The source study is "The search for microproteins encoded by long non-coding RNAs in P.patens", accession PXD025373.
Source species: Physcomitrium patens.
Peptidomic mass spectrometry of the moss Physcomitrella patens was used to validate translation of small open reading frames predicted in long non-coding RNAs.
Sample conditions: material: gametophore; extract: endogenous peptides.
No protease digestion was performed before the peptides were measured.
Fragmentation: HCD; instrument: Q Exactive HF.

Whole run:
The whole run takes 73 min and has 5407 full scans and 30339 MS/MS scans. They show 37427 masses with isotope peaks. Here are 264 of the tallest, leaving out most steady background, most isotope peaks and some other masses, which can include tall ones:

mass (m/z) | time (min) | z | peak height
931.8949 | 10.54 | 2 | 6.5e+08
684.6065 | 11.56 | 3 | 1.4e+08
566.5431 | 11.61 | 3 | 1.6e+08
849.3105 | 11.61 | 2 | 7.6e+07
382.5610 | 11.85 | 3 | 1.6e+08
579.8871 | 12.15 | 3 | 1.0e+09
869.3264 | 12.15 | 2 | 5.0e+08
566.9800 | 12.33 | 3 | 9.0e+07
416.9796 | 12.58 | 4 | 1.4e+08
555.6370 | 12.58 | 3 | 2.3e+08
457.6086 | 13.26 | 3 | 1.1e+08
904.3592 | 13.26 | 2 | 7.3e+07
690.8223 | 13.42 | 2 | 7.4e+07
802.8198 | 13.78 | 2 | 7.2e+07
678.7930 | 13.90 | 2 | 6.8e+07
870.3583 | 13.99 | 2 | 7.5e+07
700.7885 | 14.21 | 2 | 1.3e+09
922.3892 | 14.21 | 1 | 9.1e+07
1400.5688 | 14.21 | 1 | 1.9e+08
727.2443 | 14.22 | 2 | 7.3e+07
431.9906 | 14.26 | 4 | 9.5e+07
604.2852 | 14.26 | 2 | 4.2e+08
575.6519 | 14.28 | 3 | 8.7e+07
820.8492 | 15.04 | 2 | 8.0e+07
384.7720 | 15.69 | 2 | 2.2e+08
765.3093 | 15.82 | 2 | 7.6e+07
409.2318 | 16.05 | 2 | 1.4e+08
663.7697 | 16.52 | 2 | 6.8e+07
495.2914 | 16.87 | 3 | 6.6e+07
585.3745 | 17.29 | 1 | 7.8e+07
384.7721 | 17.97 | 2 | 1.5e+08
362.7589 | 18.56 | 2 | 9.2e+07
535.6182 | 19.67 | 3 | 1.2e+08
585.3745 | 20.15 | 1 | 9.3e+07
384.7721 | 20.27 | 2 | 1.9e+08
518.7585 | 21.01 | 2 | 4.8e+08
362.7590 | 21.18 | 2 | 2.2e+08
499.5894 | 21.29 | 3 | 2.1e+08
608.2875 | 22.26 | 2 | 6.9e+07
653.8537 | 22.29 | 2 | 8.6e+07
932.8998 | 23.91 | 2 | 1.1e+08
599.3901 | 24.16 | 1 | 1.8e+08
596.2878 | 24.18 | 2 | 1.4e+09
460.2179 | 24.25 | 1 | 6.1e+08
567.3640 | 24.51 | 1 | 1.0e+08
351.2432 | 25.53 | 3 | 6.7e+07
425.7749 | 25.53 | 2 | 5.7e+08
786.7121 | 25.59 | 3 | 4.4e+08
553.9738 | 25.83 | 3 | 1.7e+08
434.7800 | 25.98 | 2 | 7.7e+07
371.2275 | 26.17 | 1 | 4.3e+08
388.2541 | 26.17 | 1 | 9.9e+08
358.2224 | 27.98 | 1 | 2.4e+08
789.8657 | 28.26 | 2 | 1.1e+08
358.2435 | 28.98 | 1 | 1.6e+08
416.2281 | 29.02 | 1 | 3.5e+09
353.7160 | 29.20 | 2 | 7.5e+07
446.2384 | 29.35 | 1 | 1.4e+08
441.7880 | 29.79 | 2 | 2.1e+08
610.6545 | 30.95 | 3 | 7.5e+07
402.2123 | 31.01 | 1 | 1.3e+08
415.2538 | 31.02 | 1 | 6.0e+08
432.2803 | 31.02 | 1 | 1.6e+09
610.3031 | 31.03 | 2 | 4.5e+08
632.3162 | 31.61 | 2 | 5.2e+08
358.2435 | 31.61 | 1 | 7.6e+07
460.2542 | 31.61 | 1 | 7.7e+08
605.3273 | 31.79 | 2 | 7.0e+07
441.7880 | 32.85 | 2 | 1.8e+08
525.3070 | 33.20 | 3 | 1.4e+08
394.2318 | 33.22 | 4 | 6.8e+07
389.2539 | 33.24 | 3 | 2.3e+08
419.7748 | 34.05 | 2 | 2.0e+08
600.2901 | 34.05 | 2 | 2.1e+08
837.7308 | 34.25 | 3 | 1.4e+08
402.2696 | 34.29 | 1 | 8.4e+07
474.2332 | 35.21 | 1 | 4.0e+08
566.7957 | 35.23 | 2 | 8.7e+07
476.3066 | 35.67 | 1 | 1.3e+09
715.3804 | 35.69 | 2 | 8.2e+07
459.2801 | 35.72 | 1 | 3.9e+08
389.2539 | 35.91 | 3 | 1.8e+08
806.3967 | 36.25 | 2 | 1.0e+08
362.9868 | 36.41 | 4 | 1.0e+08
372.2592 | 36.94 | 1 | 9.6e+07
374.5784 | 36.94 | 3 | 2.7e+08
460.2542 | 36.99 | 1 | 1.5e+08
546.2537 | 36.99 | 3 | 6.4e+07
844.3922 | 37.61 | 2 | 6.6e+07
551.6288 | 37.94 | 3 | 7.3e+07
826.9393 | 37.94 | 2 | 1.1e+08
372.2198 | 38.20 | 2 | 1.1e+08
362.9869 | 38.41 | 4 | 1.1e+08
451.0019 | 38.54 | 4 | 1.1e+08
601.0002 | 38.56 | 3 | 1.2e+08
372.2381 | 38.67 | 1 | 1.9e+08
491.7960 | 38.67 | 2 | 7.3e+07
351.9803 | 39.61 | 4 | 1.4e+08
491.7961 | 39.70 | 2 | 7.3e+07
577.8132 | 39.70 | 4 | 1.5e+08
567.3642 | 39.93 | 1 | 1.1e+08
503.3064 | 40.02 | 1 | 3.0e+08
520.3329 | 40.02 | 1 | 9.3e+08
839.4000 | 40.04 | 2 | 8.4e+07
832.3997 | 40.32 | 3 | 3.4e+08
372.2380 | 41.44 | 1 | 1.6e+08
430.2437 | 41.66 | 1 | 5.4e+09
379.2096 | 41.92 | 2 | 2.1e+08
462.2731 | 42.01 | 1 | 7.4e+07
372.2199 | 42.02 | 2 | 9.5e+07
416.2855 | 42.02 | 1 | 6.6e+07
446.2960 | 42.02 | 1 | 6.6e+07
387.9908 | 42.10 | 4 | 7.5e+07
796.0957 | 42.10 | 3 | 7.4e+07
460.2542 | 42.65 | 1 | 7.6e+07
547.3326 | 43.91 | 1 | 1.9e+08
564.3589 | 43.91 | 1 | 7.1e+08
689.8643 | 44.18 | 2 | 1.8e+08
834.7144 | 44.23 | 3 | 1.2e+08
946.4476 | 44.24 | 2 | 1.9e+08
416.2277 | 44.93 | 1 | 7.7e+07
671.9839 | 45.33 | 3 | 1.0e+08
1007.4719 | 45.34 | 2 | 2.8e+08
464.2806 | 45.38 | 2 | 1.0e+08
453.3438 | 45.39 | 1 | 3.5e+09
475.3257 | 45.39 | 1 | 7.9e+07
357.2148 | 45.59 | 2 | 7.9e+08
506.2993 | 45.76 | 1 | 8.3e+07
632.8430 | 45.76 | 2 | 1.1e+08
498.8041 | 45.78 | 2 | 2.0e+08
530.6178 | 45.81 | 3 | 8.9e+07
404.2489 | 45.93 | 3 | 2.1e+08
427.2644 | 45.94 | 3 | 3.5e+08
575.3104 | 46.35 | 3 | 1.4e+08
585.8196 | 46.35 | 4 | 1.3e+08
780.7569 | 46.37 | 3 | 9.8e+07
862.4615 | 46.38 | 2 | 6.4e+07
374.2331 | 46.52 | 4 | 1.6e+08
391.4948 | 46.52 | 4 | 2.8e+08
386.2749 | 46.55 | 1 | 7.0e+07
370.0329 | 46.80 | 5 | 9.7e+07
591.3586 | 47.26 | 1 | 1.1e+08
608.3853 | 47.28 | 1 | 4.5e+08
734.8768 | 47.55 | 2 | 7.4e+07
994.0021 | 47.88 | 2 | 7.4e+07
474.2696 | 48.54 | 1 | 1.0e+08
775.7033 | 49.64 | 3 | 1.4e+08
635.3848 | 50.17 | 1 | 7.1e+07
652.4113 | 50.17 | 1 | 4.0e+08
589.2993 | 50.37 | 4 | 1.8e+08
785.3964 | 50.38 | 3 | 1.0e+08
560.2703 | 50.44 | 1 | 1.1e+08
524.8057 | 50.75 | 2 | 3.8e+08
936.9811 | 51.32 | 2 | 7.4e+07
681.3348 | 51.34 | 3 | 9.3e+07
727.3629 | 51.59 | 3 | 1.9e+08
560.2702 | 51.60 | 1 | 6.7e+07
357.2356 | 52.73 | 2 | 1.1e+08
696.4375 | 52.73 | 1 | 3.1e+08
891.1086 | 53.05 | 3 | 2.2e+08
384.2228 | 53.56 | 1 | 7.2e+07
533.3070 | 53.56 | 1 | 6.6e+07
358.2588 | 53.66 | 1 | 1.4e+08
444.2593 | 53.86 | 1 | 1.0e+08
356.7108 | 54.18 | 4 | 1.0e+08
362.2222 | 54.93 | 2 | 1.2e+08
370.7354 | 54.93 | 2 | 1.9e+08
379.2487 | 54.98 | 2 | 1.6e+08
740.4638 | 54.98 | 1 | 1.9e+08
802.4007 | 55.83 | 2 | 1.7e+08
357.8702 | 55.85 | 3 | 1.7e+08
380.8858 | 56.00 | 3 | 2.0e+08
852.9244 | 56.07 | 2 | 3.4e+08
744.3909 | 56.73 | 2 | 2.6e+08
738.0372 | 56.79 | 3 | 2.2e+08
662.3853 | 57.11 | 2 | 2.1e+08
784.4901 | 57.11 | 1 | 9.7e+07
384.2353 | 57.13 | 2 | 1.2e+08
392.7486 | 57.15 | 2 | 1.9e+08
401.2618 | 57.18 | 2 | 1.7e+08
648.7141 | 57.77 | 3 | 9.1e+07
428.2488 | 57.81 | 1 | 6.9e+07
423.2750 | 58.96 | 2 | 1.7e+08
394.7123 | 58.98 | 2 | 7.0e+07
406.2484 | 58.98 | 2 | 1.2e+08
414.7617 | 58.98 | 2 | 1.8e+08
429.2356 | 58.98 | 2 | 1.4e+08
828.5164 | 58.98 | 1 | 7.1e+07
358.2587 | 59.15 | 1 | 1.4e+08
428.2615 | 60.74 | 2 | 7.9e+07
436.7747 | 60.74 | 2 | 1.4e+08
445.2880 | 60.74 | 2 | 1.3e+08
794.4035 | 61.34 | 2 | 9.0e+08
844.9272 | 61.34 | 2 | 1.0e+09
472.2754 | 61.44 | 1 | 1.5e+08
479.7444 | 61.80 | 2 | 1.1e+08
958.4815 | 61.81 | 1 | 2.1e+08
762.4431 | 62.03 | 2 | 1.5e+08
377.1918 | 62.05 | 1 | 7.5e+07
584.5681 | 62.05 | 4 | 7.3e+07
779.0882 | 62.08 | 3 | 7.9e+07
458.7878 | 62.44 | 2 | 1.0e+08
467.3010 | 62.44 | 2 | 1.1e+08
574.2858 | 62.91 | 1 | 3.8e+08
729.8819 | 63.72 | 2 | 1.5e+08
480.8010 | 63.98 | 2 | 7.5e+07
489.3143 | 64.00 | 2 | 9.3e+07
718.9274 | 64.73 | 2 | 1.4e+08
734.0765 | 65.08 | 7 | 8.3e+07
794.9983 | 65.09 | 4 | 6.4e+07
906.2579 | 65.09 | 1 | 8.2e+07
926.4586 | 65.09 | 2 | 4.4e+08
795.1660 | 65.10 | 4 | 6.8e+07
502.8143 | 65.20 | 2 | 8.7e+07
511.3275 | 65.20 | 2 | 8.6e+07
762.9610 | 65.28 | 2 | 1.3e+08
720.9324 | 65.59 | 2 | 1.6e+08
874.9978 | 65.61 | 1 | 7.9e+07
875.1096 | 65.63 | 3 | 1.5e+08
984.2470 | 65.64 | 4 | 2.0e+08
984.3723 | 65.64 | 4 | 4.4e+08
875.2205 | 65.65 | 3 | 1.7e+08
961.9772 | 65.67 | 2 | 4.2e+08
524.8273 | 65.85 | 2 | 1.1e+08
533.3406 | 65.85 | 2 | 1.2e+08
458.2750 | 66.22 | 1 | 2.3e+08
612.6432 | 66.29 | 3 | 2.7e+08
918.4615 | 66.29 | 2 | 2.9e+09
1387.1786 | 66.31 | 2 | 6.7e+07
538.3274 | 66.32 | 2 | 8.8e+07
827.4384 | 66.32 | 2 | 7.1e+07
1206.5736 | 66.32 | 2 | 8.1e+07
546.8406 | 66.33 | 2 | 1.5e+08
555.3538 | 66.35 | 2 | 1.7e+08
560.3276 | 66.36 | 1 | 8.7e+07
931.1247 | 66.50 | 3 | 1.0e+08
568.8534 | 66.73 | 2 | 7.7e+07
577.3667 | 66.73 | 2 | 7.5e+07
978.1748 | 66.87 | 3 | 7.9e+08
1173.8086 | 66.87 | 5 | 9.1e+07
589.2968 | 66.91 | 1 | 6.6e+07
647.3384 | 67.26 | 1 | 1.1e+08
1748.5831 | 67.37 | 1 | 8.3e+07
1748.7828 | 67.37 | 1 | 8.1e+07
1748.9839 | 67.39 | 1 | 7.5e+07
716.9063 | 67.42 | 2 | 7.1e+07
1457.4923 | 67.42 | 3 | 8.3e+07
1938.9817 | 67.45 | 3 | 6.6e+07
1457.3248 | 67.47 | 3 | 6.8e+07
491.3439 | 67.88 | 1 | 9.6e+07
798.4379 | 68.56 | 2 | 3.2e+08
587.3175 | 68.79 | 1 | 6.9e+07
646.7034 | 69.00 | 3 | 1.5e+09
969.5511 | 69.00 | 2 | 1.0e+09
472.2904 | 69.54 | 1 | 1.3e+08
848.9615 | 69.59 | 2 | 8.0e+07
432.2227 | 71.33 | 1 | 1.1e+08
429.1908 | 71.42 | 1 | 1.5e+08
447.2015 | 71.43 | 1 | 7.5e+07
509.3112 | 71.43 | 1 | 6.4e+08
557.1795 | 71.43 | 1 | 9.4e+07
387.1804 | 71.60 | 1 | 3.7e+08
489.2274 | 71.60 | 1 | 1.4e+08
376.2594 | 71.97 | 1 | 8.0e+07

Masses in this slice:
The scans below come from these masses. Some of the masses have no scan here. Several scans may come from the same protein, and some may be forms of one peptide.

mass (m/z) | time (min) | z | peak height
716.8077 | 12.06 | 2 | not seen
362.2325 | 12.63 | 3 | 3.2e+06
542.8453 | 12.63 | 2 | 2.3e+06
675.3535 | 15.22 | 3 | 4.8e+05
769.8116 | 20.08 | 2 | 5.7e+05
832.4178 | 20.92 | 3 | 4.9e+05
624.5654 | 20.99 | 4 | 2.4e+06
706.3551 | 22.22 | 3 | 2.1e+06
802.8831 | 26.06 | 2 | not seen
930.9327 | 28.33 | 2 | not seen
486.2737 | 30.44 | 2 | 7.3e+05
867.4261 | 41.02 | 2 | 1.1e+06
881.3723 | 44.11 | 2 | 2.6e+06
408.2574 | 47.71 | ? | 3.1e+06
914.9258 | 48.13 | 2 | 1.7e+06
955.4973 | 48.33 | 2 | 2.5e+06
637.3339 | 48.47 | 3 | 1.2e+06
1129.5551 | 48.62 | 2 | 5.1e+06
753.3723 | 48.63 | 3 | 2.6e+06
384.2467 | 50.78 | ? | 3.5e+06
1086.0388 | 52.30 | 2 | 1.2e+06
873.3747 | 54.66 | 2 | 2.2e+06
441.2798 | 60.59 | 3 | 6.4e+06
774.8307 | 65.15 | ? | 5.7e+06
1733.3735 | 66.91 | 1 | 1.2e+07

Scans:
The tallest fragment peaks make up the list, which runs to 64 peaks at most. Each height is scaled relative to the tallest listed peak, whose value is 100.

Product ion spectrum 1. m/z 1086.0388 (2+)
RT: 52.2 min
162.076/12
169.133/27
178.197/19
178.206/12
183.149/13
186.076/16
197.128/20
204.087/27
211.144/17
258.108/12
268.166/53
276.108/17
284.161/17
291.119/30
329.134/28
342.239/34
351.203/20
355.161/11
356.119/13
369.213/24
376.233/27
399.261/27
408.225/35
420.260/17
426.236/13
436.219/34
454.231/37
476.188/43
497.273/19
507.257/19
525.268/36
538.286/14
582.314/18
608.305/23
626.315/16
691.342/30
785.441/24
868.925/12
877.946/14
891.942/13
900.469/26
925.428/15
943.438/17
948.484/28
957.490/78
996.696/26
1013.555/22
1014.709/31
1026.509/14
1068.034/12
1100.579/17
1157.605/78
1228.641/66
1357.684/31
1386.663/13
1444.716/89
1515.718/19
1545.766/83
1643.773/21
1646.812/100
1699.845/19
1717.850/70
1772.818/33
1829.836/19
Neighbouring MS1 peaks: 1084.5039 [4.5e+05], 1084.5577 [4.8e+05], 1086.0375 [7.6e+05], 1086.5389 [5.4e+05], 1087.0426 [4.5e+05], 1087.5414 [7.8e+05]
Call: EGAPVATTSEAGSLDKEEGPLL, firm, 99%
Source protein: Plastid lipid-associated protein/fibrillin conserved domain-containing protein (LOC112285615, A0A2K1K8B0)
Peak labels: 169.13 [int PV-CO]; 183.15 [int PL-CO]; 197.13 [int PV]; 211.14 [int PL]; 258.11 [b3]; 268.17 [int APV]; 342.24 [y3]; 355.16 [b4]; 369.21 [int PVAT]; 399.26 [y4]; 426.24 [a5]; 436.22 [b5-H2O]; 454.23 [b5]; 497.27 [a6]; 507.26 [b6-H2O]; 525.27 [b6]; 608.31 [b7-H2O]; 626.32 [b7]; 785.44 [y7]; 900.47 [y8]; 925.43 [b10-H2O]; 943.44 [b10]; 948.48 [y19-H2O++]; 957.49 [y19++]; 1013.56 [y9]; 1100.58 [y10]; 1157.61 [y11]; 1228.64 [y12]; 1357.68 [y13]; 1444.72 [y14]; 1545.77 [y15]; 1643.77 [b17]; 1646.81 [y16]; 1699.85 [y17-H2O]; 1717.85 [y17]; 1772.82 [b18]; 1829.84 [b19]

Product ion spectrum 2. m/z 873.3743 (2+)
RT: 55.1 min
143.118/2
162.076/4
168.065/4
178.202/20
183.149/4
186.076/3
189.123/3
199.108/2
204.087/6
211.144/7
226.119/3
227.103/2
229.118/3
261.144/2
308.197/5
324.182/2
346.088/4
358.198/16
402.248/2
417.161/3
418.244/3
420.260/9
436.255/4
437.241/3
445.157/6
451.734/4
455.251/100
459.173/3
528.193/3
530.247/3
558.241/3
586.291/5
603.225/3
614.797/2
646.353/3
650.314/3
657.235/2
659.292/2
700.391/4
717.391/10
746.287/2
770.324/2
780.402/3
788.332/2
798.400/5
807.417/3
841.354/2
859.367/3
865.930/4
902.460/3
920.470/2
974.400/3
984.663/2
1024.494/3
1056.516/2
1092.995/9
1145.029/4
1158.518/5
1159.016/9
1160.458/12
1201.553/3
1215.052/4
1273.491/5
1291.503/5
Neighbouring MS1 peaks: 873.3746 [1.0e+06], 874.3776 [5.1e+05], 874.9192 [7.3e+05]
Call: IDDDVTEADADMPPLE, firm, 99%
Source protein: Histidine kinase/HSP90-like ATPase domain-containing protein (LOC112286538, A9TFM2)
Peak labels: 183.15 [int PL-CO]; 211.14 [int PL]; 229.12 [b2]; 261.14 [y2]; 308.20 [int PPL]; 346.09 [int DDD]; 358.20 [y3]; 417.16 [int TEAD]; 437.24 [y4-H2O]; 445.16 [int DDDV]; 455.25 [y4]; 459.17 [b4]; 530.25 [a5]; 558.24 [b5]; 586.29 [y5]; 659.29 [b6]; 770.32 [b7-H2O]; 788.33 [b7]; 841.35 [b8-H2O]; 859.37 [b8]; 974.40 [b9]; 1160.46 [b11]; 1273.49 [b12-H2O]; 1291.50 [b12]

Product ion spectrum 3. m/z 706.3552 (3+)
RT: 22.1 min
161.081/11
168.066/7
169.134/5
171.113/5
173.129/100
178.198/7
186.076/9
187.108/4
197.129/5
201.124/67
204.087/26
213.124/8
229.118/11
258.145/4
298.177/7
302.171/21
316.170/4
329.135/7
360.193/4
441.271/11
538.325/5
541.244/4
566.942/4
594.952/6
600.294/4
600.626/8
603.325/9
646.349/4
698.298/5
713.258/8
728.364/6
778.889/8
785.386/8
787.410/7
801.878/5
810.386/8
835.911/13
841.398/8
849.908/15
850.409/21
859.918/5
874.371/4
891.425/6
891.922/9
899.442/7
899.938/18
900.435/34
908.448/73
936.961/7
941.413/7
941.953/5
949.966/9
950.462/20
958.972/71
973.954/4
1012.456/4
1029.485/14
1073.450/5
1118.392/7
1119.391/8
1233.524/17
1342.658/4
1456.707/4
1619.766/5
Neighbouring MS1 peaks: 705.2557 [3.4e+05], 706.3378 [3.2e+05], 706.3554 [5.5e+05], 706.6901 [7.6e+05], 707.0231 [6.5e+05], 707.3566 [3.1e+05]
Call: TVTPVYNGQKPKAENENEV, good, 90%
Source protein: Cytochrome b561 domain-containing protein (LOC112280277, A0A2K1LA54)
Peak labels: 169.13 [int PV-CO]; 173.13 [a2]; 197.13 [int PV]; 201.12 [b2]; 229.12 [y2-H2O]; 298.18 [int VTP]; 302.17 [b3]; 360.19 [int PVY]; 801.88 [y14-NH3++]; 810.39 [y14++]; 859.92 [y15++]; 899.44 [y16-H2O++]; 899.94 [y16-NH3++]; 900.44 [y16-NH3++ M+1]; 908.45 [y16++]; 949.97 [y17-H2O++]; 950.46 [y17-NH3++]; 958.97 [y17++]; 1012.46 [y9-NH3]; 1029.49 [y9]; 1342.66 [y12]; 1456.71 [y13]; 1619.77 [y14]

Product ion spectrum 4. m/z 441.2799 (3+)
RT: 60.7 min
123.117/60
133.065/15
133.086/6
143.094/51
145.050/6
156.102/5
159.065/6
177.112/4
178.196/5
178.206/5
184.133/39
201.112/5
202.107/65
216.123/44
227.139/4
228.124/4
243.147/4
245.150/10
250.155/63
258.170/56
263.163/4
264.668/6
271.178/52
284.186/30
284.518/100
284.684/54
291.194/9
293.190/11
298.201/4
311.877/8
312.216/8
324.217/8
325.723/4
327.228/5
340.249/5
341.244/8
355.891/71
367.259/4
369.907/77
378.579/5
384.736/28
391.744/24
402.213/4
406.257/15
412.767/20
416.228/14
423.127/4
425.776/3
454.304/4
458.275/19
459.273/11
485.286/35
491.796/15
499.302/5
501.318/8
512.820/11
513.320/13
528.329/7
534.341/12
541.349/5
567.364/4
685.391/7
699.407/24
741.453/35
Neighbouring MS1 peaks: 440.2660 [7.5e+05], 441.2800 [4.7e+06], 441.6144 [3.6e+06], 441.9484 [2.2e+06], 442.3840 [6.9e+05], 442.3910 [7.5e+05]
Call: unassigned

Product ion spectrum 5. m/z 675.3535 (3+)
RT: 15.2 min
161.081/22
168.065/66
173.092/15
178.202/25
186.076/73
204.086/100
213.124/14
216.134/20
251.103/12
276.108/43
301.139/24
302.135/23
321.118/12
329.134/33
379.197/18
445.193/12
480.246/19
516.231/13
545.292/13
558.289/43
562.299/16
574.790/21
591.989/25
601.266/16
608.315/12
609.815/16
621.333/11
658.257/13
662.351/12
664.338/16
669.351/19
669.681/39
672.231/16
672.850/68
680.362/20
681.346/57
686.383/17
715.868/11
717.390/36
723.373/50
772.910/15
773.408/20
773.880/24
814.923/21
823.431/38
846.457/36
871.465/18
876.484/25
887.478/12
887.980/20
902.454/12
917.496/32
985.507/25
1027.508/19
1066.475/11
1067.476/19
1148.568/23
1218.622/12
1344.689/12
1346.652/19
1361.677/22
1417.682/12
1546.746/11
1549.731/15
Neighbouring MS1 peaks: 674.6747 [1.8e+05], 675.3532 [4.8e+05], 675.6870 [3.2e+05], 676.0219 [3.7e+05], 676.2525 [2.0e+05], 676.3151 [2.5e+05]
Call: YSKTVTPVYNGQKPKAEN, firm, 99%
Source protein: Cytochrome b561 domain-containing protein (LOC112280277, A0A2K1LA54)
Peak labels: 251.10 [b2]; 379.20 [b3]; 480.25 [b4]; 558.29 [y5]; 574.79 [y10++]; 591.99 [y16+++]; 662.35 [b6-H2O]; 664.34 [y12-NH3++]; 669.35 [precursor-H2O+++]; 669.68 [precursor-NH3+++]; 672.85 [y12++]; 680.36 [b6]; 686.38 [y6]; 723.37 [y13++]; 772.91 [y14++]; 773.41 [b14-H2O++]; 814.92 [y15-NH3++]; 823.43 [y15++]; 846.46 [b15++]; 871.47 [y8]; 876.48 [b8]; 887.48 [y16++]; 887.98 [y16++ M+1]; 985.51 [y9]; 1148.57 [y10]; 1344.69 [y12]

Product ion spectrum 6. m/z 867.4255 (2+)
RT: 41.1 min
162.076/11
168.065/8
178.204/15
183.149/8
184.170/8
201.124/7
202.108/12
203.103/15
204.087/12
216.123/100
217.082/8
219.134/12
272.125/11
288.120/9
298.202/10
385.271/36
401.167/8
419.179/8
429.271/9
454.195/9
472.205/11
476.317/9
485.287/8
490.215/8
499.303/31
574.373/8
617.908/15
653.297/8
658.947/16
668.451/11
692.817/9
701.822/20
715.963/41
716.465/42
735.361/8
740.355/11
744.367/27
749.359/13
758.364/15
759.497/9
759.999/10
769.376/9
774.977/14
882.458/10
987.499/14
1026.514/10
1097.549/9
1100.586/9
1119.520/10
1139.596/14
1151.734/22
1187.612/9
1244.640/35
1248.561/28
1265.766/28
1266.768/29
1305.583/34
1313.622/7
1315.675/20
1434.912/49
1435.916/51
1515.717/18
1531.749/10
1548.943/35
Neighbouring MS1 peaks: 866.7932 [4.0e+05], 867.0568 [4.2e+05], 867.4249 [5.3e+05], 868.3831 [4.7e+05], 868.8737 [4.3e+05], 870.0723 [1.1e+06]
Call: TTSEAGSLDKEEGPLLS, firm, 99%
Source protein: Plastid lipid-associated protein/fibrillin conserved domain-containing protein (LOC112285615, A0A2K1K8B0)
Peak labels: 201.12 [y2-H2O]; 203.10 [b2]; 219.13 [y2]; 272.13 [b3-H2O]; 288.12 [int SEA]; 401.17 [b4-H2O]; 419.18 [b4]; 429.27 [y4]; 472.21 [b5-H2O]; 490.22 [b5]; 653.30 [b13++]; 692.82 [b14-H2O++]; 701.82 [b14++]; 749.36 [b15-H2O++]; 758.36 [b15++]; 987.50 [y9]; 1100.59 [y10]; 1119.52 [b11]; 1187.61 [y11]; 1244.64 [y12]; 1248.56 [b12]; 1305.58 [b13]; 1315.68 [y13]; 1515.72 [b15]; 1531.75 [y15]

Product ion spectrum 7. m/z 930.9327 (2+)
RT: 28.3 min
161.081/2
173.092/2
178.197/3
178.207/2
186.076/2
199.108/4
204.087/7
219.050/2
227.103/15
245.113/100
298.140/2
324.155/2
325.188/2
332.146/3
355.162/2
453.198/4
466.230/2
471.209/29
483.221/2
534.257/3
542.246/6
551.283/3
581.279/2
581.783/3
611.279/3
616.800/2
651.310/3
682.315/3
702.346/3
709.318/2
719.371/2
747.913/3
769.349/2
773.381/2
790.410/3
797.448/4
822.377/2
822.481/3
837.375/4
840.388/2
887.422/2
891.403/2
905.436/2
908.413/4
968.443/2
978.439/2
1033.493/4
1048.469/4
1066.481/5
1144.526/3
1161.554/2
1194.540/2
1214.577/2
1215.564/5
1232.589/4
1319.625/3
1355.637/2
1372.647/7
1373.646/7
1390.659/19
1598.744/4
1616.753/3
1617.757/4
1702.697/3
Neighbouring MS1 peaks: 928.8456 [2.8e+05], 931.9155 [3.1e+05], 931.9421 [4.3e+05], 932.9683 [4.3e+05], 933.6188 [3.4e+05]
Call: QPVPEPAADQQASAPEPE, firm, 99%
Source protein: Uncharacterized protein (LOC112278034, A0A2K1ICH8)
Peak labels: 227.10 [y2-H2O]; 245.11 [y2]; 298.14 [int EPA]; 324.16 [int PEP]; 325.19 [b3]; 355.16 [int PAAD]; 453.20 [y4-H2O]; 466.23 [int PEPAA]; 471.21 [y4]; 483.22 [int PAADQ]; 534.26 [b5-NH3]; 542.25 [y5]; 551.28 [b5]; 611.28 [int PAADQQ]; 702.35 [b7-NH3]; 719.37 [b7]; 773.38 [b8-NH3]; 790.41 [b8]; 887.42 [b9-H2O]; 905.44 [b9]; 1033.49 [b10]; 1144.53 [b11-NH3]; 1161.55 [b11]; 1214.58 [b12-H2O]; 1215.56 [b12-NH3]; 1232.59 [b12]; 1319.63 [b13]; 1372.65 [b14-H2O]; 1373.65 [b14-H2O M+1]; 1390.66 [b14]; 1598.74 [b16-H2O]; 1616.75 [b16]; 1617.76 [b16 M+1]

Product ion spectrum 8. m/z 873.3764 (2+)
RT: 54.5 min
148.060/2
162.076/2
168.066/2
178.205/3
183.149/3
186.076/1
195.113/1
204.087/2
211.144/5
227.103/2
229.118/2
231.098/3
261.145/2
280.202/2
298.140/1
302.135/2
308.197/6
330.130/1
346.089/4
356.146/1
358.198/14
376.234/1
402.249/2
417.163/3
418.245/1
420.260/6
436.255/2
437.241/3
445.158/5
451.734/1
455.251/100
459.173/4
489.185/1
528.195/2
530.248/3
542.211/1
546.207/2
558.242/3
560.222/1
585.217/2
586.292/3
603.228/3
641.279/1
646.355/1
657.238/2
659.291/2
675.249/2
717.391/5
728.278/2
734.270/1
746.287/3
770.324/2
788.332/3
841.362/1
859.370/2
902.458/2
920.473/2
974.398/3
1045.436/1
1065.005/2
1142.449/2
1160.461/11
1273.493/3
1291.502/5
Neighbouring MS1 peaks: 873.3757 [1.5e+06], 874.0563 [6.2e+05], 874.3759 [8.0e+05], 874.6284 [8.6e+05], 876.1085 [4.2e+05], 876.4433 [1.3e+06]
The same precursor as scan 2. Recurring here: scan 2's b8, b9, b11, b12, y2, y3, y4 and y5.
Call: IDDDVTEADADMPPLE, firm, 99%
Source protein: Histidine kinase/HSP90-like ATPase domain-containing protein (LOC112286538, A9TFM2)
Peak labels: 148.06 [y1]; 183.15 [int PL-CO]; 195.11 [int PP]; 211.14 [int PL]; 229.12 [b2]; 231.10 [int TE]; 261.15 [y2]; 302.14 [int TEA]; 308.20 [int PPL]; 330.13 [int DDV]; 346.09 [int DDD]; 358.20 [y3]; 417.16 [int TEAD]; 437.24 [y4-H2O]; 445.16 [int DDDV]; 455.25 [y4]; 459.17 [b4]; 530.25 [a5]; 558.24 [b5]; 586.29 [y5]; 641.28 [b6-H2O]; 659.29 [b6]; 770.32 [b7-H2O]; 788.33 [b7]; 841.36 [b8-H2O]; 859.37 [b8]; 974.40 [b9]; 1045.44 [b10]; 1142.45 [b11-H2O]; 1160.46 [b11]; 1273.49 [b12-H2O]; 1291.50 [b12]

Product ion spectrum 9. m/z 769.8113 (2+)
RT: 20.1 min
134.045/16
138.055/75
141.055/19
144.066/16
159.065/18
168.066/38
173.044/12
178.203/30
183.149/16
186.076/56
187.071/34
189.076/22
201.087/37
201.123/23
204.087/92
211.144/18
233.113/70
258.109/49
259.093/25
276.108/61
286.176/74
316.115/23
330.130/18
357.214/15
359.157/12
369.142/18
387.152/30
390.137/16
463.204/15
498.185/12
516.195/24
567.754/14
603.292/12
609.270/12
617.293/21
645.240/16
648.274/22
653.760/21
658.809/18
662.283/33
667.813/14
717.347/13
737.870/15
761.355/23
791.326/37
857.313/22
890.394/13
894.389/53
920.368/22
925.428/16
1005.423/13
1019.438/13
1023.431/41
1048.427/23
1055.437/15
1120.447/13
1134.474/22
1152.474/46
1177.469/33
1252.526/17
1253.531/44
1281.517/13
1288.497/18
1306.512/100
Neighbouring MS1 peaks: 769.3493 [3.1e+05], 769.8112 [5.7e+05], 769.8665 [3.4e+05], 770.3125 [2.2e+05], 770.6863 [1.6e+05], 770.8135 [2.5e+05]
Call: ADAEEEGSKMEEVD, firm, 99%
Source protein: Histidine kinase/HSP90-like ATPase domain-containing protein (LOC112286538, A9TFM2)
Peak labels: 134.05 [y1]; 187.07 [b2]; 233.11 [y2]; 258.11 [b3]; 316.12 [int DAE]; 330.13 [int AEE]; 359.16 [a4]; 369.14 [b4-H2O]; 387.15 [b4]; 390.14 [int MEE]; 498.19 [b5-H2O]; 516.20 [b5]; 645.24 [b6]; 653.76 [b12++]; 894.39 [y8]; 1005.42 [y9-H2O]; 1023.43 [y9]; 1048.43 [b10]; 1134.47 [y10-H2O]; 1152.47 [y10]; 1177.47 [b11]; 1281.52 [y11]; 1288.50 [b12-H2O]; 1306.51 [b12]

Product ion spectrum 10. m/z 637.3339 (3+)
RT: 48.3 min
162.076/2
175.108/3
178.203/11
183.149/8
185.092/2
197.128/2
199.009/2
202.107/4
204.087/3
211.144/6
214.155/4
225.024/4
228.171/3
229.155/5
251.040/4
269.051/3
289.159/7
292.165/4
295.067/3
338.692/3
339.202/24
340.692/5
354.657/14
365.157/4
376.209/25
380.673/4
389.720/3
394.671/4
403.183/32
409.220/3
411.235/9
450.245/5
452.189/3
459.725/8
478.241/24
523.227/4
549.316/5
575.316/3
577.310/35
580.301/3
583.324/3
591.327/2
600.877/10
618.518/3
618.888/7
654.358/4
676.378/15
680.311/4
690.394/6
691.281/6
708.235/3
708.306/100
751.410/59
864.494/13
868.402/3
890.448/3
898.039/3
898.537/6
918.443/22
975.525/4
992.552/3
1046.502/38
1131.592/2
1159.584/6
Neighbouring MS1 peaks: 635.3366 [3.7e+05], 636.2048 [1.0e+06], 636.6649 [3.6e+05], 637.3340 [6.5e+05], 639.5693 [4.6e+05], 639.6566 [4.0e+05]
Call: (+42.01)-ANHSANAPIQIPATAHVVG, firm, 99%
Source protein: Uncharacterized protein (LOC112278034, A0A2K1ICH8)
Peak labels: 175.11 [y2]; 183.15 [int PI-CO]; 211.14 [int PI]; 292.17 [y6++]; 339.20 [int PIQ]; 354.66 [b7++]; 365.16 [b3]; 376.21 [y8++]; 394.67 [b8-NH3++]; 403.18 [b8++]; 409.22 [int TAHV]; 411.24 [y4]; 452.19 [b4]; 459.73 [b9++]; 478.24 [int PATAH]; 523.23 [b5]; 577.31 [int PATAHV]; 580.30 [b11++]; 583.32 [y6]; 654.36 [y7]; 680.31 [a7]; 691.28 [b7-NH3]; 708.31 [b7]; 751.41 [y8]; 864.49 [y9]; 890.45 [a9]; 918.44 [b9]; 975.53 [y10-NH3]; 992.55 [y10]; 1046.50 [b10]; 1131.59 [a11]; 1159.58 [b11]

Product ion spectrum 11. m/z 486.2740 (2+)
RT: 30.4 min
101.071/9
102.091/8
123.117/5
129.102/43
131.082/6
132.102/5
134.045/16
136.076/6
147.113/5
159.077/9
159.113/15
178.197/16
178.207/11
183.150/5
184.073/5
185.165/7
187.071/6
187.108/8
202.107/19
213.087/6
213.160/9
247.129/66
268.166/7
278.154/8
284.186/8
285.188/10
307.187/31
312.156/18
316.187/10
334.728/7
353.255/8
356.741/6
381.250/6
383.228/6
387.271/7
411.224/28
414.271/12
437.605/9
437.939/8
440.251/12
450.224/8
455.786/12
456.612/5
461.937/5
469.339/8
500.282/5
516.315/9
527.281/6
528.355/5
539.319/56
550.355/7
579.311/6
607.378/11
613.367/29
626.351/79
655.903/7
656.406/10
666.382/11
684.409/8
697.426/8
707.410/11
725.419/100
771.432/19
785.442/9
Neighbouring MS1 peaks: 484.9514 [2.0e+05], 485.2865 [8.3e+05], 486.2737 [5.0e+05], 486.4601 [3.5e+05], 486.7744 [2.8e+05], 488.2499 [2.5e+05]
Call: SVKPDVVLD, good, 90%
Source protein: HMA domain-containing protein (LOC112293657, A9SR07)
Peak labels: 134.05 [y1]; 159.11 [a2]; 187.11 [b2]; 247.13 [y2]; 312.16 [int PDV]; 411.22 [int PDVV]; 440.25 [int VKPD]; 527.28 [b5]; 626.35 [b6]; 697.43 [a7]; 707.41 [b7-H2O]; 725.42 [b7]; 785.44 [y7]

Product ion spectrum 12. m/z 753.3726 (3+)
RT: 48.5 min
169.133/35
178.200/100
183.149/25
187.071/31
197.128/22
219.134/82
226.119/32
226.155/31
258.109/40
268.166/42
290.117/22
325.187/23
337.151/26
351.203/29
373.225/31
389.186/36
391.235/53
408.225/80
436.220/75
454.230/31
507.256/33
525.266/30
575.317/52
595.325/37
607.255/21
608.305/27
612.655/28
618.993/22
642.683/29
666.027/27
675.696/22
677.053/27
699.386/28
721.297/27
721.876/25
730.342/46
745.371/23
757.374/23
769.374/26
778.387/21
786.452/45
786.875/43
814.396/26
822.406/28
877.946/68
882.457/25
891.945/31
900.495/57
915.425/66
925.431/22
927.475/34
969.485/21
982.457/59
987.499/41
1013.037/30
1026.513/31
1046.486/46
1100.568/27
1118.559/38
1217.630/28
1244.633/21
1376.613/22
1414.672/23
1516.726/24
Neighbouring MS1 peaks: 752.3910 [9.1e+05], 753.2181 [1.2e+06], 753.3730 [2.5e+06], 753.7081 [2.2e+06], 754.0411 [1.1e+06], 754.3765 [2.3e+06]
Against scan 1, the neutral mass is about 87.03 Da heavier. The peaks in common include scan 1's b3, b5 and b6. Shifted by that mass: that scan's y8 to 987.50 (y9 here), y11 to 1244.63 (y12 here).
Call: EGAPVATTSEAGSLDKEEGPLLS, firm, 99%
Source protein: Plastid lipid-associated protein/fibrillin conserved domain-containing protein (LOC112285615, A0A2K1K8B0)
Peak labels: 187.07 [b2]; 219.13 [y2]; 226.12 [int GAP]; 258.11 [b3]; 268.17 [int APV]; 325.19 [int GAPV]; 337.15 [b4-H2O]; 436.22 [b5-H2O]; 454.23 [b5]; 507.26 [b6-H2O]; 525.27 [b6]; 608.31 [b7-H2O]; 757.37 [y15-H2O++]; 814.40 [b9]; 915.43 [b19++]; 925.43 [b10-H2O]; 969.49 [y9-H2O]; 987.50 [y9]; 1244.63 [y12]

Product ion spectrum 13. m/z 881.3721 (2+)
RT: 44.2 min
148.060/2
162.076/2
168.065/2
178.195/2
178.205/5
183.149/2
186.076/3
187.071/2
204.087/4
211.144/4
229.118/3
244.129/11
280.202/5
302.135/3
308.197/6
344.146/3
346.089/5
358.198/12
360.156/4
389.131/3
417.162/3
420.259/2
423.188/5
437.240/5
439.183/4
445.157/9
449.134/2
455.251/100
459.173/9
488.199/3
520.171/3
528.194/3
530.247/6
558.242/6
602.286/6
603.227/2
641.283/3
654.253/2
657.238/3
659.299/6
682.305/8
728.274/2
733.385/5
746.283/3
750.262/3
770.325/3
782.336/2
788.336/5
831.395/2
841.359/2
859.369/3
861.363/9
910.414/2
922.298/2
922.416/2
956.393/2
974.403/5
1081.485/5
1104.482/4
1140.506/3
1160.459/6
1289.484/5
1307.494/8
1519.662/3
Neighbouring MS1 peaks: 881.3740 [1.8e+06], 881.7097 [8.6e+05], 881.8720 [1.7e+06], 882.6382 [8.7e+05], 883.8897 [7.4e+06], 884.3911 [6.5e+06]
Compared with scan 8, the neutral mass is about 15.99 Da heavier. Recurring here: scan 8's b5, b7, b8, b9, b11, y1, y3 and y4. Shifted by that mass: scan 8's b12 to 1307.49, y5 to 602.29.
Call: IDDDVTEADADM(+15.99)PPLE, firm, 99%
Source protein: Histidine kinase/HSP90-like ATPase domain-containing protein (LOC112286538, A9TFM2)
Peak labels: 148.06 [y1]; 183.15 [int PL-CO]; 187.07 [int AD]; 211.14 [int PL]; 229.12 [b2]; 302.14 [int TEA]; 308.20 [int PPL]; 344.15 [b3]; 346.09 [int DDD]; 358.20 [y3]; 417.16 [int TEAD]; 437.24 [y4-H2O]; 445.16 [int DDDV]; 449.13 [int DADM(+15.99)]; 455.25 [y4]; 459.17 [b4]; 530.25 [a5]; 558.24 [b5]; 602.29 [y5]; 641.28 [b6-H2O]; 770.33 [b7-H2O]; 788.34 [b7]; 841.36 [b8-H2O]; 859.37 [b8]; 910.41 [y9-CH4SO]; 956.39 [b9-H2O]; 974.40 [b9]; 1140.51 [y11-CH4SO]; 1160.46 [b11]; 1289.48 [b12-H2O]; 1307.49 [b12]

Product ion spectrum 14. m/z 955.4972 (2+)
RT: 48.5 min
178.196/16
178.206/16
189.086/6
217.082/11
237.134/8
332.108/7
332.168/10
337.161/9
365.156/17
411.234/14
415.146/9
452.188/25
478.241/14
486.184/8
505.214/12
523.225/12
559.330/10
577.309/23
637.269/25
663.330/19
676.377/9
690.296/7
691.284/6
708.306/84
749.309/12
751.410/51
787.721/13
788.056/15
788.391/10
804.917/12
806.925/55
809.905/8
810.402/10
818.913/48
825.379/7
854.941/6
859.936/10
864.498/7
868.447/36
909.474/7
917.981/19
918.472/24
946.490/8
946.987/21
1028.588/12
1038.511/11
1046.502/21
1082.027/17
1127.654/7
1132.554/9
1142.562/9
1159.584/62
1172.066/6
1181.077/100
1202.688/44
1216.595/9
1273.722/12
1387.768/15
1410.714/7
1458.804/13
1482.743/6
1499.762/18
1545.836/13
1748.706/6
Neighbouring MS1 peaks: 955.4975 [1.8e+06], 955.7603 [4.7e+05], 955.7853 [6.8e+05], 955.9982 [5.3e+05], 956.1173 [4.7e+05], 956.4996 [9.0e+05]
The same neutral mass as scan 10, at another charge and at about the same time. Recurring here: scan 10's b4, b5, b7, b10, b11, y4, y8 and y9.
Call: (+42.01)-ANHSANAPIQIPATAHVVG, firm, 99%
Source protein: Uncharacterized protein (LOC112278034, A0A2K1ICH8)
Peak labels: 237.13 [int HV]; 337.16 [a3]; 365.16 [b3]; 411.23 [y4]; 452.19 [b4]; 478.24 [int PATAH]; 505.21 [b5-H2O]; 523.23 [b5]; 577.31 [int PATAHV]; 637.27 [b6]; 690.30 [b7-H2O]; 691.28 [b7-NH3]; 708.31 [b7]; 751.41 [y8]; 809.91 [b16-H2O++]; 810.40 [b16-NH3++]; 818.91 [b16++]; 859.94 [b17-NH3++]; 864.50 [y9]; 868.45 [b17++]; 909.47 [b18-NH3++]; 917.98 [b18++]; 946.49 [precursor-H2O++]; 946.99 [precursor-NH3++]; 1046.50 [b10]; 1142.56 [b11-NH3]; 1159.58 [b11]; 1202.69 [y12]; 1273.72 [y13]; 1387.77 [y14]; 1410.71 [b14-H2O]; 1458.80 [y15]; 1482.74 [b15-NH3]; 1499.76 [b15]; 1545.84 [y16]

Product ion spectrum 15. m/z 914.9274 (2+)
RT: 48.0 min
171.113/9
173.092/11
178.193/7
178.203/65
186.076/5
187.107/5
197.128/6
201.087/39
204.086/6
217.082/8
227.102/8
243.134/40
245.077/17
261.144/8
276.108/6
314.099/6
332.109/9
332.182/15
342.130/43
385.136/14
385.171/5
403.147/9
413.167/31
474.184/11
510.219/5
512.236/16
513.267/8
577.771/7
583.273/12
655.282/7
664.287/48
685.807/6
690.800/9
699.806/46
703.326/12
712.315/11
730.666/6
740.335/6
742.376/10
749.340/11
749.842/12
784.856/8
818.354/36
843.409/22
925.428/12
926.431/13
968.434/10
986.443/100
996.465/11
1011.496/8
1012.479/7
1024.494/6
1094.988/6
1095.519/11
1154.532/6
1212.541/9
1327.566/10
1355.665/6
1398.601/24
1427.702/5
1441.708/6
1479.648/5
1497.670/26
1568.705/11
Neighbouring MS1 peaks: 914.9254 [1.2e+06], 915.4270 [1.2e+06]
Call: DESAAKTDPAPEDAVAEL, firm, 99%
Source protein: HMA domain-containing protein (LOC112293657, A9SR07)
Peak labels: 171.11 [int AV]; 173.09 [int AE-CO]; 201.09 [int AE]; 217.08 [a2]; 227.10 [int PE]; 243.13 [y2-H2O]; 245.08 [b2]; 261.14 [y2]; 314.10 [b3-H2O]; 332.11 [b3]; 332.18 [y3]; 342.13 [int PED]; 385.14 [b4-H2O]; 385.17 [int TDPA]; 403.15 [b4]; 413.17 [int APED]; 474.18 [b5]; 510.22 [int PAPED]; 512.24 [int PEDAV]; 583.27 [int PEDAVA]; 655.28 [b13-H2O++]; 664.29 [b13++]; 690.80 [b14-H2O++]; 699.81 [b14++]; 703.33 [b7]; 740.34 [b15-H2O++]; 749.34 [b15++]; 749.84 [b15++ M+1]; 784.86 [b16++]; 818.35 [b8]; 843.41 [y8]; 968.43 [b10-H2O]; 986.44 [b10]; 1011.50 [y10]; 1212.54 [b12]; 1327.57 [b13]; 1355.67 [y13]; 1398.60 [b14]; 1479.65 [b15-H2O]; 1497.67 [b15]; 1568.71 [b16]

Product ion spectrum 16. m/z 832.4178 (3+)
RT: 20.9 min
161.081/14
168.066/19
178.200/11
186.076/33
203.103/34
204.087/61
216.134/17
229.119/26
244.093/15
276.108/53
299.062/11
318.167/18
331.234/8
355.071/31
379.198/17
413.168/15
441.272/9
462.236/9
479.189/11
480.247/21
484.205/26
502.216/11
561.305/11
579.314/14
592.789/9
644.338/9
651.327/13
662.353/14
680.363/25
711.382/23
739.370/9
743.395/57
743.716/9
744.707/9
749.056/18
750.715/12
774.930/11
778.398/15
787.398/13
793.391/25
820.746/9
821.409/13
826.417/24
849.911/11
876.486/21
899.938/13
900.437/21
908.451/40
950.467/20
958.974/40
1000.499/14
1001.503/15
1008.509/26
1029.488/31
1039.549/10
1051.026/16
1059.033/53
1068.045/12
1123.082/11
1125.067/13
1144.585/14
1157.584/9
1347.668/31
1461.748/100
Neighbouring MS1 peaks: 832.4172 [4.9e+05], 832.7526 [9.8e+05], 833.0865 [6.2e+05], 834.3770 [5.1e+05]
Relative to scan 3, this peptide measures about 378.19 Da heavier. Shared peaks include scan 3's y9, y16++ and y17++. Shifted by that mass: scan 3's b2 to 579.31 (b5 here), b3 to 680.36 (b6 here).
Call: YSKTVTPVYNGQKPKAENENEV, firm, 99%
Source protein: Cytochrome b561 domain-containing protein (LOC112280277, A0A2K1LA54)
Peak labels: 229.12 [y2-H2O]; 379.20 [b3]; 462.24 [b4-H2O]; 480.25 [b4]; 561.31 [b5-H2O]; 579.31 [b5]; 662.35 [b6-H2O]; 680.36 [b6]; 749.06 [y20+++]; 826.42 [precursor-H2O+++]; 876.49 [b8]; 899.94 [y16-NH3++]; 900.44 [y16-NH3++ M+1]; 908.45 [y16++]; 950.47 [y17-NH3++]; 958.97 [y17++]; 1008.51 [y18++]; 1029.49 [y9]; 1039.55 [b9]; 1059.03 [y19++]; 1068.05 [b19++]; 1123.08 [y20++]; 1125.07 [b20++]; 1157.58 [y10]

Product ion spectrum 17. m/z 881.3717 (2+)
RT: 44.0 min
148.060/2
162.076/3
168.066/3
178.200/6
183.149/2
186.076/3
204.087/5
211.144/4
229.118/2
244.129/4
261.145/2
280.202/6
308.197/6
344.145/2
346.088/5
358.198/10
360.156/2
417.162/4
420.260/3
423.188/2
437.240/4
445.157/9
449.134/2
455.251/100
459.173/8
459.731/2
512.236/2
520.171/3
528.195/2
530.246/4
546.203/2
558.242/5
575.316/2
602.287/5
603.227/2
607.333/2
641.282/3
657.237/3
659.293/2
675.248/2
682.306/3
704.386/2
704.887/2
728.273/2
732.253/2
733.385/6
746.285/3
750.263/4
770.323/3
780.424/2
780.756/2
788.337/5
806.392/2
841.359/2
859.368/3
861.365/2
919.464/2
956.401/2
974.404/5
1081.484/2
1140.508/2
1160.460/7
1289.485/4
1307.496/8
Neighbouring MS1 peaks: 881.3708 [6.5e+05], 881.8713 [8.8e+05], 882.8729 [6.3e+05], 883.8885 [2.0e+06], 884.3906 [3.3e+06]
Same precursor as scan 13 and at about the same time. The peaks in common include that scan's b8, b9, b11, b12, y1, y3, y4 and y5.
Call: IDDDVTEADADM(+15.99)PPLE, firm, 99%
Source protein: Histidine kinase/HSP90-like ATPase domain-containing protein (LOC112286538, A9TFM2)
Peak labels: 148.06 [y1]; 183.15 [int PL-CO]; 211.14 [int PL]; 229.12 [b2]; 261.15 [y2]; 308.20 [int PPL]; 344.15 [b3]; 346.09 [int DDD]; 358.20 [y3]; 417.16 [int TEAD]; 437.24 [y4-H2O]; 445.16 [int DDDV]; 449.13 [int DADM(+15.99)]; 455.25 [y4]; 459.17 [b4]; 530.25 [a5]; 558.24 [b5]; 602.29 [y5]; 641.28 [b6-H2O]; 659.29 [b6]; 770.32 [b7-H2O]; 788.34 [b7]; 841.36 [b8-H2O]; 859.37 [b8]; 974.40 [b9]; 1140.51 [y11-CH4SO]; 1160.46 [b11]; 1289.49 [b12-H2O]; 1307.50 [b12]

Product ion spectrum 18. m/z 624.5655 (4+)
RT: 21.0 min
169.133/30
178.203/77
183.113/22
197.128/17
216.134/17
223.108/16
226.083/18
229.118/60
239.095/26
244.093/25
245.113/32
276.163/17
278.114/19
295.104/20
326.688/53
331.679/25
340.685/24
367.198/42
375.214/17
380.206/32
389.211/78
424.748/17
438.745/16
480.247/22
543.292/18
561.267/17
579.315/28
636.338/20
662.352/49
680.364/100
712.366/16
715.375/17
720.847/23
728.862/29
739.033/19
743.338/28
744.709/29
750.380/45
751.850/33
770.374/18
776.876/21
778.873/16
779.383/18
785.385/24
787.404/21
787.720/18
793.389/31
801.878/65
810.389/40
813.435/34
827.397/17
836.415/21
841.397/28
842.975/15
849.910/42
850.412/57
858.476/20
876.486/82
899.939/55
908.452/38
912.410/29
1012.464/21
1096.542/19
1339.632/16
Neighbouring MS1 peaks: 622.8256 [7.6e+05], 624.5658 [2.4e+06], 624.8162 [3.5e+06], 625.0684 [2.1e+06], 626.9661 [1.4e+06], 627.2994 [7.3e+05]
The same neutral mass as scan 16, at another charge and at about the same time. The peaks in common include that scan's b4, b5, b6, b8 and y16++.
Call: YSKTVTPVYNGQKPKAENENEV, good, 90%
Source protein: Cytochrome b561 domain-containing protein (LOC112280277, A0A2K1LA54)
Peak labels: 169.13 [int PV-CO]; 197.13 [int PV]; 216.13 [int SK]; 223.11 [a2]; 226.08 [int EN-H2O]; 229.12 [y2-H2O]; 244.09 [int EN]; 278.11 [int YN]; 331.68 [b6-H2O++]; 340.69 [b6++]; 380.21 [b7-H2O++]; 389.21 [b7++]; 438.75 [b8++]; 480.25 [b4]; 579.32 [b5]; 662.35 [b6-H2O]; 680.36 [b6]; 712.37 [b19+++]; 728.86 [y13++]; 750.38 [b20+++]; 793.39 [b21+++]; 801.88 [y14-NH3++]; 810.39 [y14++]; 858.48 [b8-H2O]; 876.49 [b8]; 899.94 [y16-NH3++]; 908.45 [y16++]; 1012.46 [y9-NH3]

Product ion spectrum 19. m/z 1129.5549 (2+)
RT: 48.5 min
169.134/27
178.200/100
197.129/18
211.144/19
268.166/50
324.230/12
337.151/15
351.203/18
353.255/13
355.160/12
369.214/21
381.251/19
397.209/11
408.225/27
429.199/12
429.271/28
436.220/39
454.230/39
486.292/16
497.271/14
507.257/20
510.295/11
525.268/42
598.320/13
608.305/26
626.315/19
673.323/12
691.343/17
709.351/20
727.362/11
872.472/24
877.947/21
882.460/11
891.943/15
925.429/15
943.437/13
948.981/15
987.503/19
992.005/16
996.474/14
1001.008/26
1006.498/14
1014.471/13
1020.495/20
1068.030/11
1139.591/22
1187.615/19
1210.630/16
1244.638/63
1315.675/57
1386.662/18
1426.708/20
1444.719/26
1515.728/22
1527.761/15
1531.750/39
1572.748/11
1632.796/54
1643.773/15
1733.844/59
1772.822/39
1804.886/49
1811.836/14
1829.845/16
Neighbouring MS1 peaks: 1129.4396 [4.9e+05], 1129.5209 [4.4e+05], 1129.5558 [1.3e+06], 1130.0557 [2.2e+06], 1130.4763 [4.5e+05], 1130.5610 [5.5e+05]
The same neutral mass as scan 12, at another charge and at about the same time. Shared peaks include that scan's b5, b6, y9 and y12.
Call: EGAPVATTSEAGSLDKEEGPLLS, firm, 99%
Source protein: Plastid lipid-associated protein/fibrillin conserved domain-containing protein (LOC112285615, A0A2K1K8B0)
Peak labels: 169.13 [int PV-CO]; 197.13 [int PV]; 211.14 [int PL]; 268.17 [int APV]; 324.23 [int PLL]; 337.15 [b4-H2O]; 355.16 [b4]; 369.21 [int PVAT]; 381.25 [int GPLL]; 397.21 [int EGPL]; 429.27 [y4]; 436.22 [b5-H2O]; 454.23 [b5]; 486.29 [y5]; 497.27 [a6]; 507.26 [b6-H2O]; 525.27 [b6]; 598.32 [a7]; 608.31 [b7-H2O]; 626.32 [b7]; 709.35 [b8-H2O]; 727.36 [b8]; 872.47 [y8]; 925.43 [b10-H2O]; 943.44 [b10]; 987.50 [y9]; 992.01 [y20-H2O++]; 1001.01 [y20++]; 1014.47 [b11]; 1020.50 [b21++]; 1068.03 [b22-H2O++]; 1187.62 [y11]; 1244.64 [y12]; 1315.68 [y13]; 1426.71 [y14-H2O]; 1444.72 [y14]; 1531.75 [y15]; 1632.80 [y16]; 1643.77 [b17]; 1733.84 [y17]; 1772.82 [b18]; 1804.89 [y18]; 1811.84 [b19-H2O]; 1829.85 [b19]

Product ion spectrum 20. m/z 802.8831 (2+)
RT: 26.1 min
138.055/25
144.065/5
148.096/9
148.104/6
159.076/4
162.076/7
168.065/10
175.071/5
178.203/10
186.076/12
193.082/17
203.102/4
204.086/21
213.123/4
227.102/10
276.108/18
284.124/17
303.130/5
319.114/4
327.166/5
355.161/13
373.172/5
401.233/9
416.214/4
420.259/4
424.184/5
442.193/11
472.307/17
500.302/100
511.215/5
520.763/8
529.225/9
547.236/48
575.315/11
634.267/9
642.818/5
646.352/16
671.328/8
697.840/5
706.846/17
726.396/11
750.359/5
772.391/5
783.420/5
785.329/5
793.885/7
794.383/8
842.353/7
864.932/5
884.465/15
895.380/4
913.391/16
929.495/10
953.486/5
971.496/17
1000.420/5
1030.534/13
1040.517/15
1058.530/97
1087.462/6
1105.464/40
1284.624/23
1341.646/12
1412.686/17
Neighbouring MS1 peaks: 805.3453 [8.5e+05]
Call: RMIVPEGTSSPEGASS, firm, 99%
Source protein: Uncharacterized protein (LOC112288498, A0A7I3ZS22)
Peak labels: 159.08 [int GT]; 175.07 [y2-H2O]; 193.08 [y2]; 227.10 [int PE]; 284.12 [int PEG]; 303.13 [y4-H2O]; 355.16 [int PEGA]; 373.17 [int TSSP]; 401.23 [b3]; 442.19 [int PEGAS]; 472.31 [a4]; 500.30 [b4]; 520.76 [b10-H2O++]; 529.23 [y6-H2O]; 547.24 [y6]; 634.27 [y7]; 642.82 [b12++]; 671.33 [b13++]; 697.84 [b14-H2O++]; 706.85 [b14++]; 726.40 [b6]; 750.36 [b15++]; 783.42 [b7]; 884.47 [b8]; 953.49 [b9-H2O]; 971.50 [b9]; 1030.53 [a10]; 1040.52 [b10-H2O]; 1058.53 [b10]; 1087.46 [y12-H2O]; 1105.46 [y12]; 1284.62 [b12]; 1341.65 [b13]; 1412.69 [b14]

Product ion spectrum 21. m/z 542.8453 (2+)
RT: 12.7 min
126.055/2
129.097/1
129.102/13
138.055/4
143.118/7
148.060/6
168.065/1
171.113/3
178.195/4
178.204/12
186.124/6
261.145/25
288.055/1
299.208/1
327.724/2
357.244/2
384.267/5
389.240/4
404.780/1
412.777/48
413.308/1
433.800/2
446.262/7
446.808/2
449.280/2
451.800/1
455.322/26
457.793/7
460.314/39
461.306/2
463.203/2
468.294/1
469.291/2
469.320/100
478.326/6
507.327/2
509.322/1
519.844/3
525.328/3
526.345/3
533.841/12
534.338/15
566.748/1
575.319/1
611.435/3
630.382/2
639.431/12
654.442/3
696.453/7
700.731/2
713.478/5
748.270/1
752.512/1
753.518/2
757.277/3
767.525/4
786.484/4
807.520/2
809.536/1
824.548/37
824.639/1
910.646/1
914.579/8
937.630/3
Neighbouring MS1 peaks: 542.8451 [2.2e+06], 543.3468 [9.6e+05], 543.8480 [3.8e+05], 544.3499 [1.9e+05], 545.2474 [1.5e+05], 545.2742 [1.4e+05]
Call: AVKRAIGKLE, firm, 98%
Source protein: HMA domain-containing protein (LOC112293657, A9SR07)
Peak labels: 143.12 [a2]; 148.06 [y1]; 171.11 [b2]; 186.12 [int GK]; 261.15 [y2]; 299.21 [b3]; 389.24 [y3]; 412.78 [b8++]; 446.26 [y4]; 449.28 [y8-NH3++]; 457.79 [y8++]; 460.31 [b9-H2O++]; 469.32 [b9++]; 507.33 [y9++]; 509.32 [b5-NH3]; 526.35 [b5]; 533.84 [precursor-H2O++]; 534.34 [precursor-NH3++]; 611.44 [a6]; 630.38 [y6]; 639.43 [b6]; 696.45 [b7]; 786.48 [y7]; 807.52 [b8-NH3]; 824.55 [b8]; 914.58 [y8]; 937.63 [b9]

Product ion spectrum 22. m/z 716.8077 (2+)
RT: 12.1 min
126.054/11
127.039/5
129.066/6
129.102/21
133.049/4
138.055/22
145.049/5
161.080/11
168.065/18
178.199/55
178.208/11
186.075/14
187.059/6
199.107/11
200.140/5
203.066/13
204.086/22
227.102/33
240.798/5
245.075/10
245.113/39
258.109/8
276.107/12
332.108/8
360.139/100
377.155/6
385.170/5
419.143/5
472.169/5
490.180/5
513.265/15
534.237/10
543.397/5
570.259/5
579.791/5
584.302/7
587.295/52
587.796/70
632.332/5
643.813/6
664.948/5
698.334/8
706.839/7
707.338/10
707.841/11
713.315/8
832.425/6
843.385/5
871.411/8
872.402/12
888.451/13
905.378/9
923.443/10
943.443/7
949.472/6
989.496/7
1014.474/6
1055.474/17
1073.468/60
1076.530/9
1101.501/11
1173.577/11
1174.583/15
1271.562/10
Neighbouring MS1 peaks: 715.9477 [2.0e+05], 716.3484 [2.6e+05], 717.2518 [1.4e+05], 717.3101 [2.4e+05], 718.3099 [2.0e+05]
Call: SDESAAKTDPAPED, firm, 99%
Source protein: HMA domain-containing protein (LOC112293657, A9SR07)
Peak labels: 203.07 [b2]; 245.08 [y2-H2O]; 332.11 [b3]; 360.14 [y3]; 385.17 [int TDPA]; 419.14 [b4]; 472.17 [b5-H2O]; 490.18 [b5]; 872.40 [y8]; 905.38 [b9]; 943.44 [y9]; 1014.47 [y10]; 1055.47 [b11-H2O]; 1073.47 [b11]; 1101.50 [y11]
Probable co-eluting peptide: AGEPSTGKDERNLG, charge 2, m/z 715.85; its peaks: 129.07 [b2]; 258.11 [b3]; 843.39 [b9]; 888.45 [y8]; 989.50 [y9]; 1076.53 [y10]; 1173.58 [y11]

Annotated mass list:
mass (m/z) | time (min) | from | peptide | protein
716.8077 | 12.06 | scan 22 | SDESAAKTDPAPED | HMA domain-containing protein (A9SR07)
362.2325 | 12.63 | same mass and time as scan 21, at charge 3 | AVKRAIGKLE | HMA domain-containing protein (A9SR07)
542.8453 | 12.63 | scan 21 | AVKRAIGKLE | HMA domain-containing protein (A9SR07)
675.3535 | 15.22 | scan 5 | YSKTVTPVYNGQKPKAEN | Cytochrome b561 domain-containing protein (A0A2K1LA54)
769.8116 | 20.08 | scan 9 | ADAEEEGSKMEEVD | Histidine kinase/HSP90-like ATPase domain-containing protein (A9TFM2)
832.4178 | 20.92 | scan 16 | YSKTVTPVYNGQKPKAENENEV | Cytochrome b561 domain-containing protein (A0A2K1LA54)
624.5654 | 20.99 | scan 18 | YSKTVTPVYNGQKPKAENENEV | Cytochrome b561 domain-containing protein (A0A2K1LA54)
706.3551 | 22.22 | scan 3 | TVTPVYNGQKPKAENENEV | Cytochrome b561 domain-containing protein (A0A2K1LA54)
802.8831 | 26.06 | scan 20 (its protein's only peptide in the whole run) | RMIVPEGTSSPEGASS | Uncharacterized protein (A0A7I3ZS22) (rests on one peptide)
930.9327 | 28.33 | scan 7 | QPVPEPAADQQASAPEPE | Uncharacterized protein (A0A2K1ICH8)
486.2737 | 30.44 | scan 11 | SVKPDVVLD | HMA domain-containing protein (A9SR07)
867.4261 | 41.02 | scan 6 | TTSEAGSLDKEEGPLLS | Plastid lipid-associated protein/fibrillin conserved domain-containing protein (A0A2K1K8B0)
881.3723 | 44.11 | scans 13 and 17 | IDDDVTEADADM(+15.99)PPLE | Histidine kinase/HSP90-like ATPase domain-containing protein (A9TFM2)
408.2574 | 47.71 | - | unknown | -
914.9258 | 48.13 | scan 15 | DESAAKTDPAPEDAVAEL | HMA domain-containing protein (A9SR07)
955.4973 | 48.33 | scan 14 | (+42.01)-ANHSANAPIQIPATAHVVG | Uncharacterized protein (A0A2K1ICH8)
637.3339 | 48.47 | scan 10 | (+42.01)-ANHSANAPIQIPATAHVVG | Uncharacterized protein (A0A2K1ICH8)
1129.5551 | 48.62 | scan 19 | EGAPVATTSEAGSLDKEEGPLLS | Plastid lipid-associated protein/fibrillin conserved domain-containing protein (A0A2K1K8B0)
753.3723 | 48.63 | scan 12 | EGAPVATTSEAGSLDKEEGPLLS | Plastid lipid-associated protein/fibrillin conserved domain-containing protein (A0A2K1K8B0)
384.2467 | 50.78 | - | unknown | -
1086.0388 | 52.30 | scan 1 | EGAPVATTSEAGSLDKEEGPLL | Plastid lipid-associated protein/fibrillin conserved domain-containing protein (A0A2K1K8B0)
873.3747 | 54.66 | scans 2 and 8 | IDDDVTEADADMPPLE | Histidine kinase/HSP90-like ATPase domain-containing protein (A9TFM2)
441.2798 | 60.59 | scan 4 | unknown | -
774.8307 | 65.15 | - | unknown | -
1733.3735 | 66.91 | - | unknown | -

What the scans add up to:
- Scans 1, 6, 12 and 19: 3 peptides of Plastid lipid-associated protein/fibrillin conserved domain-containing protein (LOC112285615, A0A2K1K8B0). These scans cover residues 71-93 of its 285 residues.
- Scans 2, 8, 9, 13 and 17: 2 peptides of Histidine kinase/HSP90-like ATPase domain-containing protein (LOC112286538, A9TFM2). These scans cover residues 678-707 of its 707 residues.
- Scans 3, 5, 16 and 18: 3 peptides of Cytochrome b561 domain-containing protein (LOC112280277, A0A2K1LA54). These scans cover residues 215-236 of its 236 residues.
- Scans 7, 10 and 14: 2 peptides of Uncharacterized protein (LOC112278034, A0A2K1ICH8). These scans cover residues 2-20 and 163-180 of its 497 residues.
- Scans 11, 15, 21 and 22: 4 peptides of HMA domain-containing protein (LOC112293657, A9SR07). These scans cover residues 19-28, 47-55 and 68-86 of its 86 residues.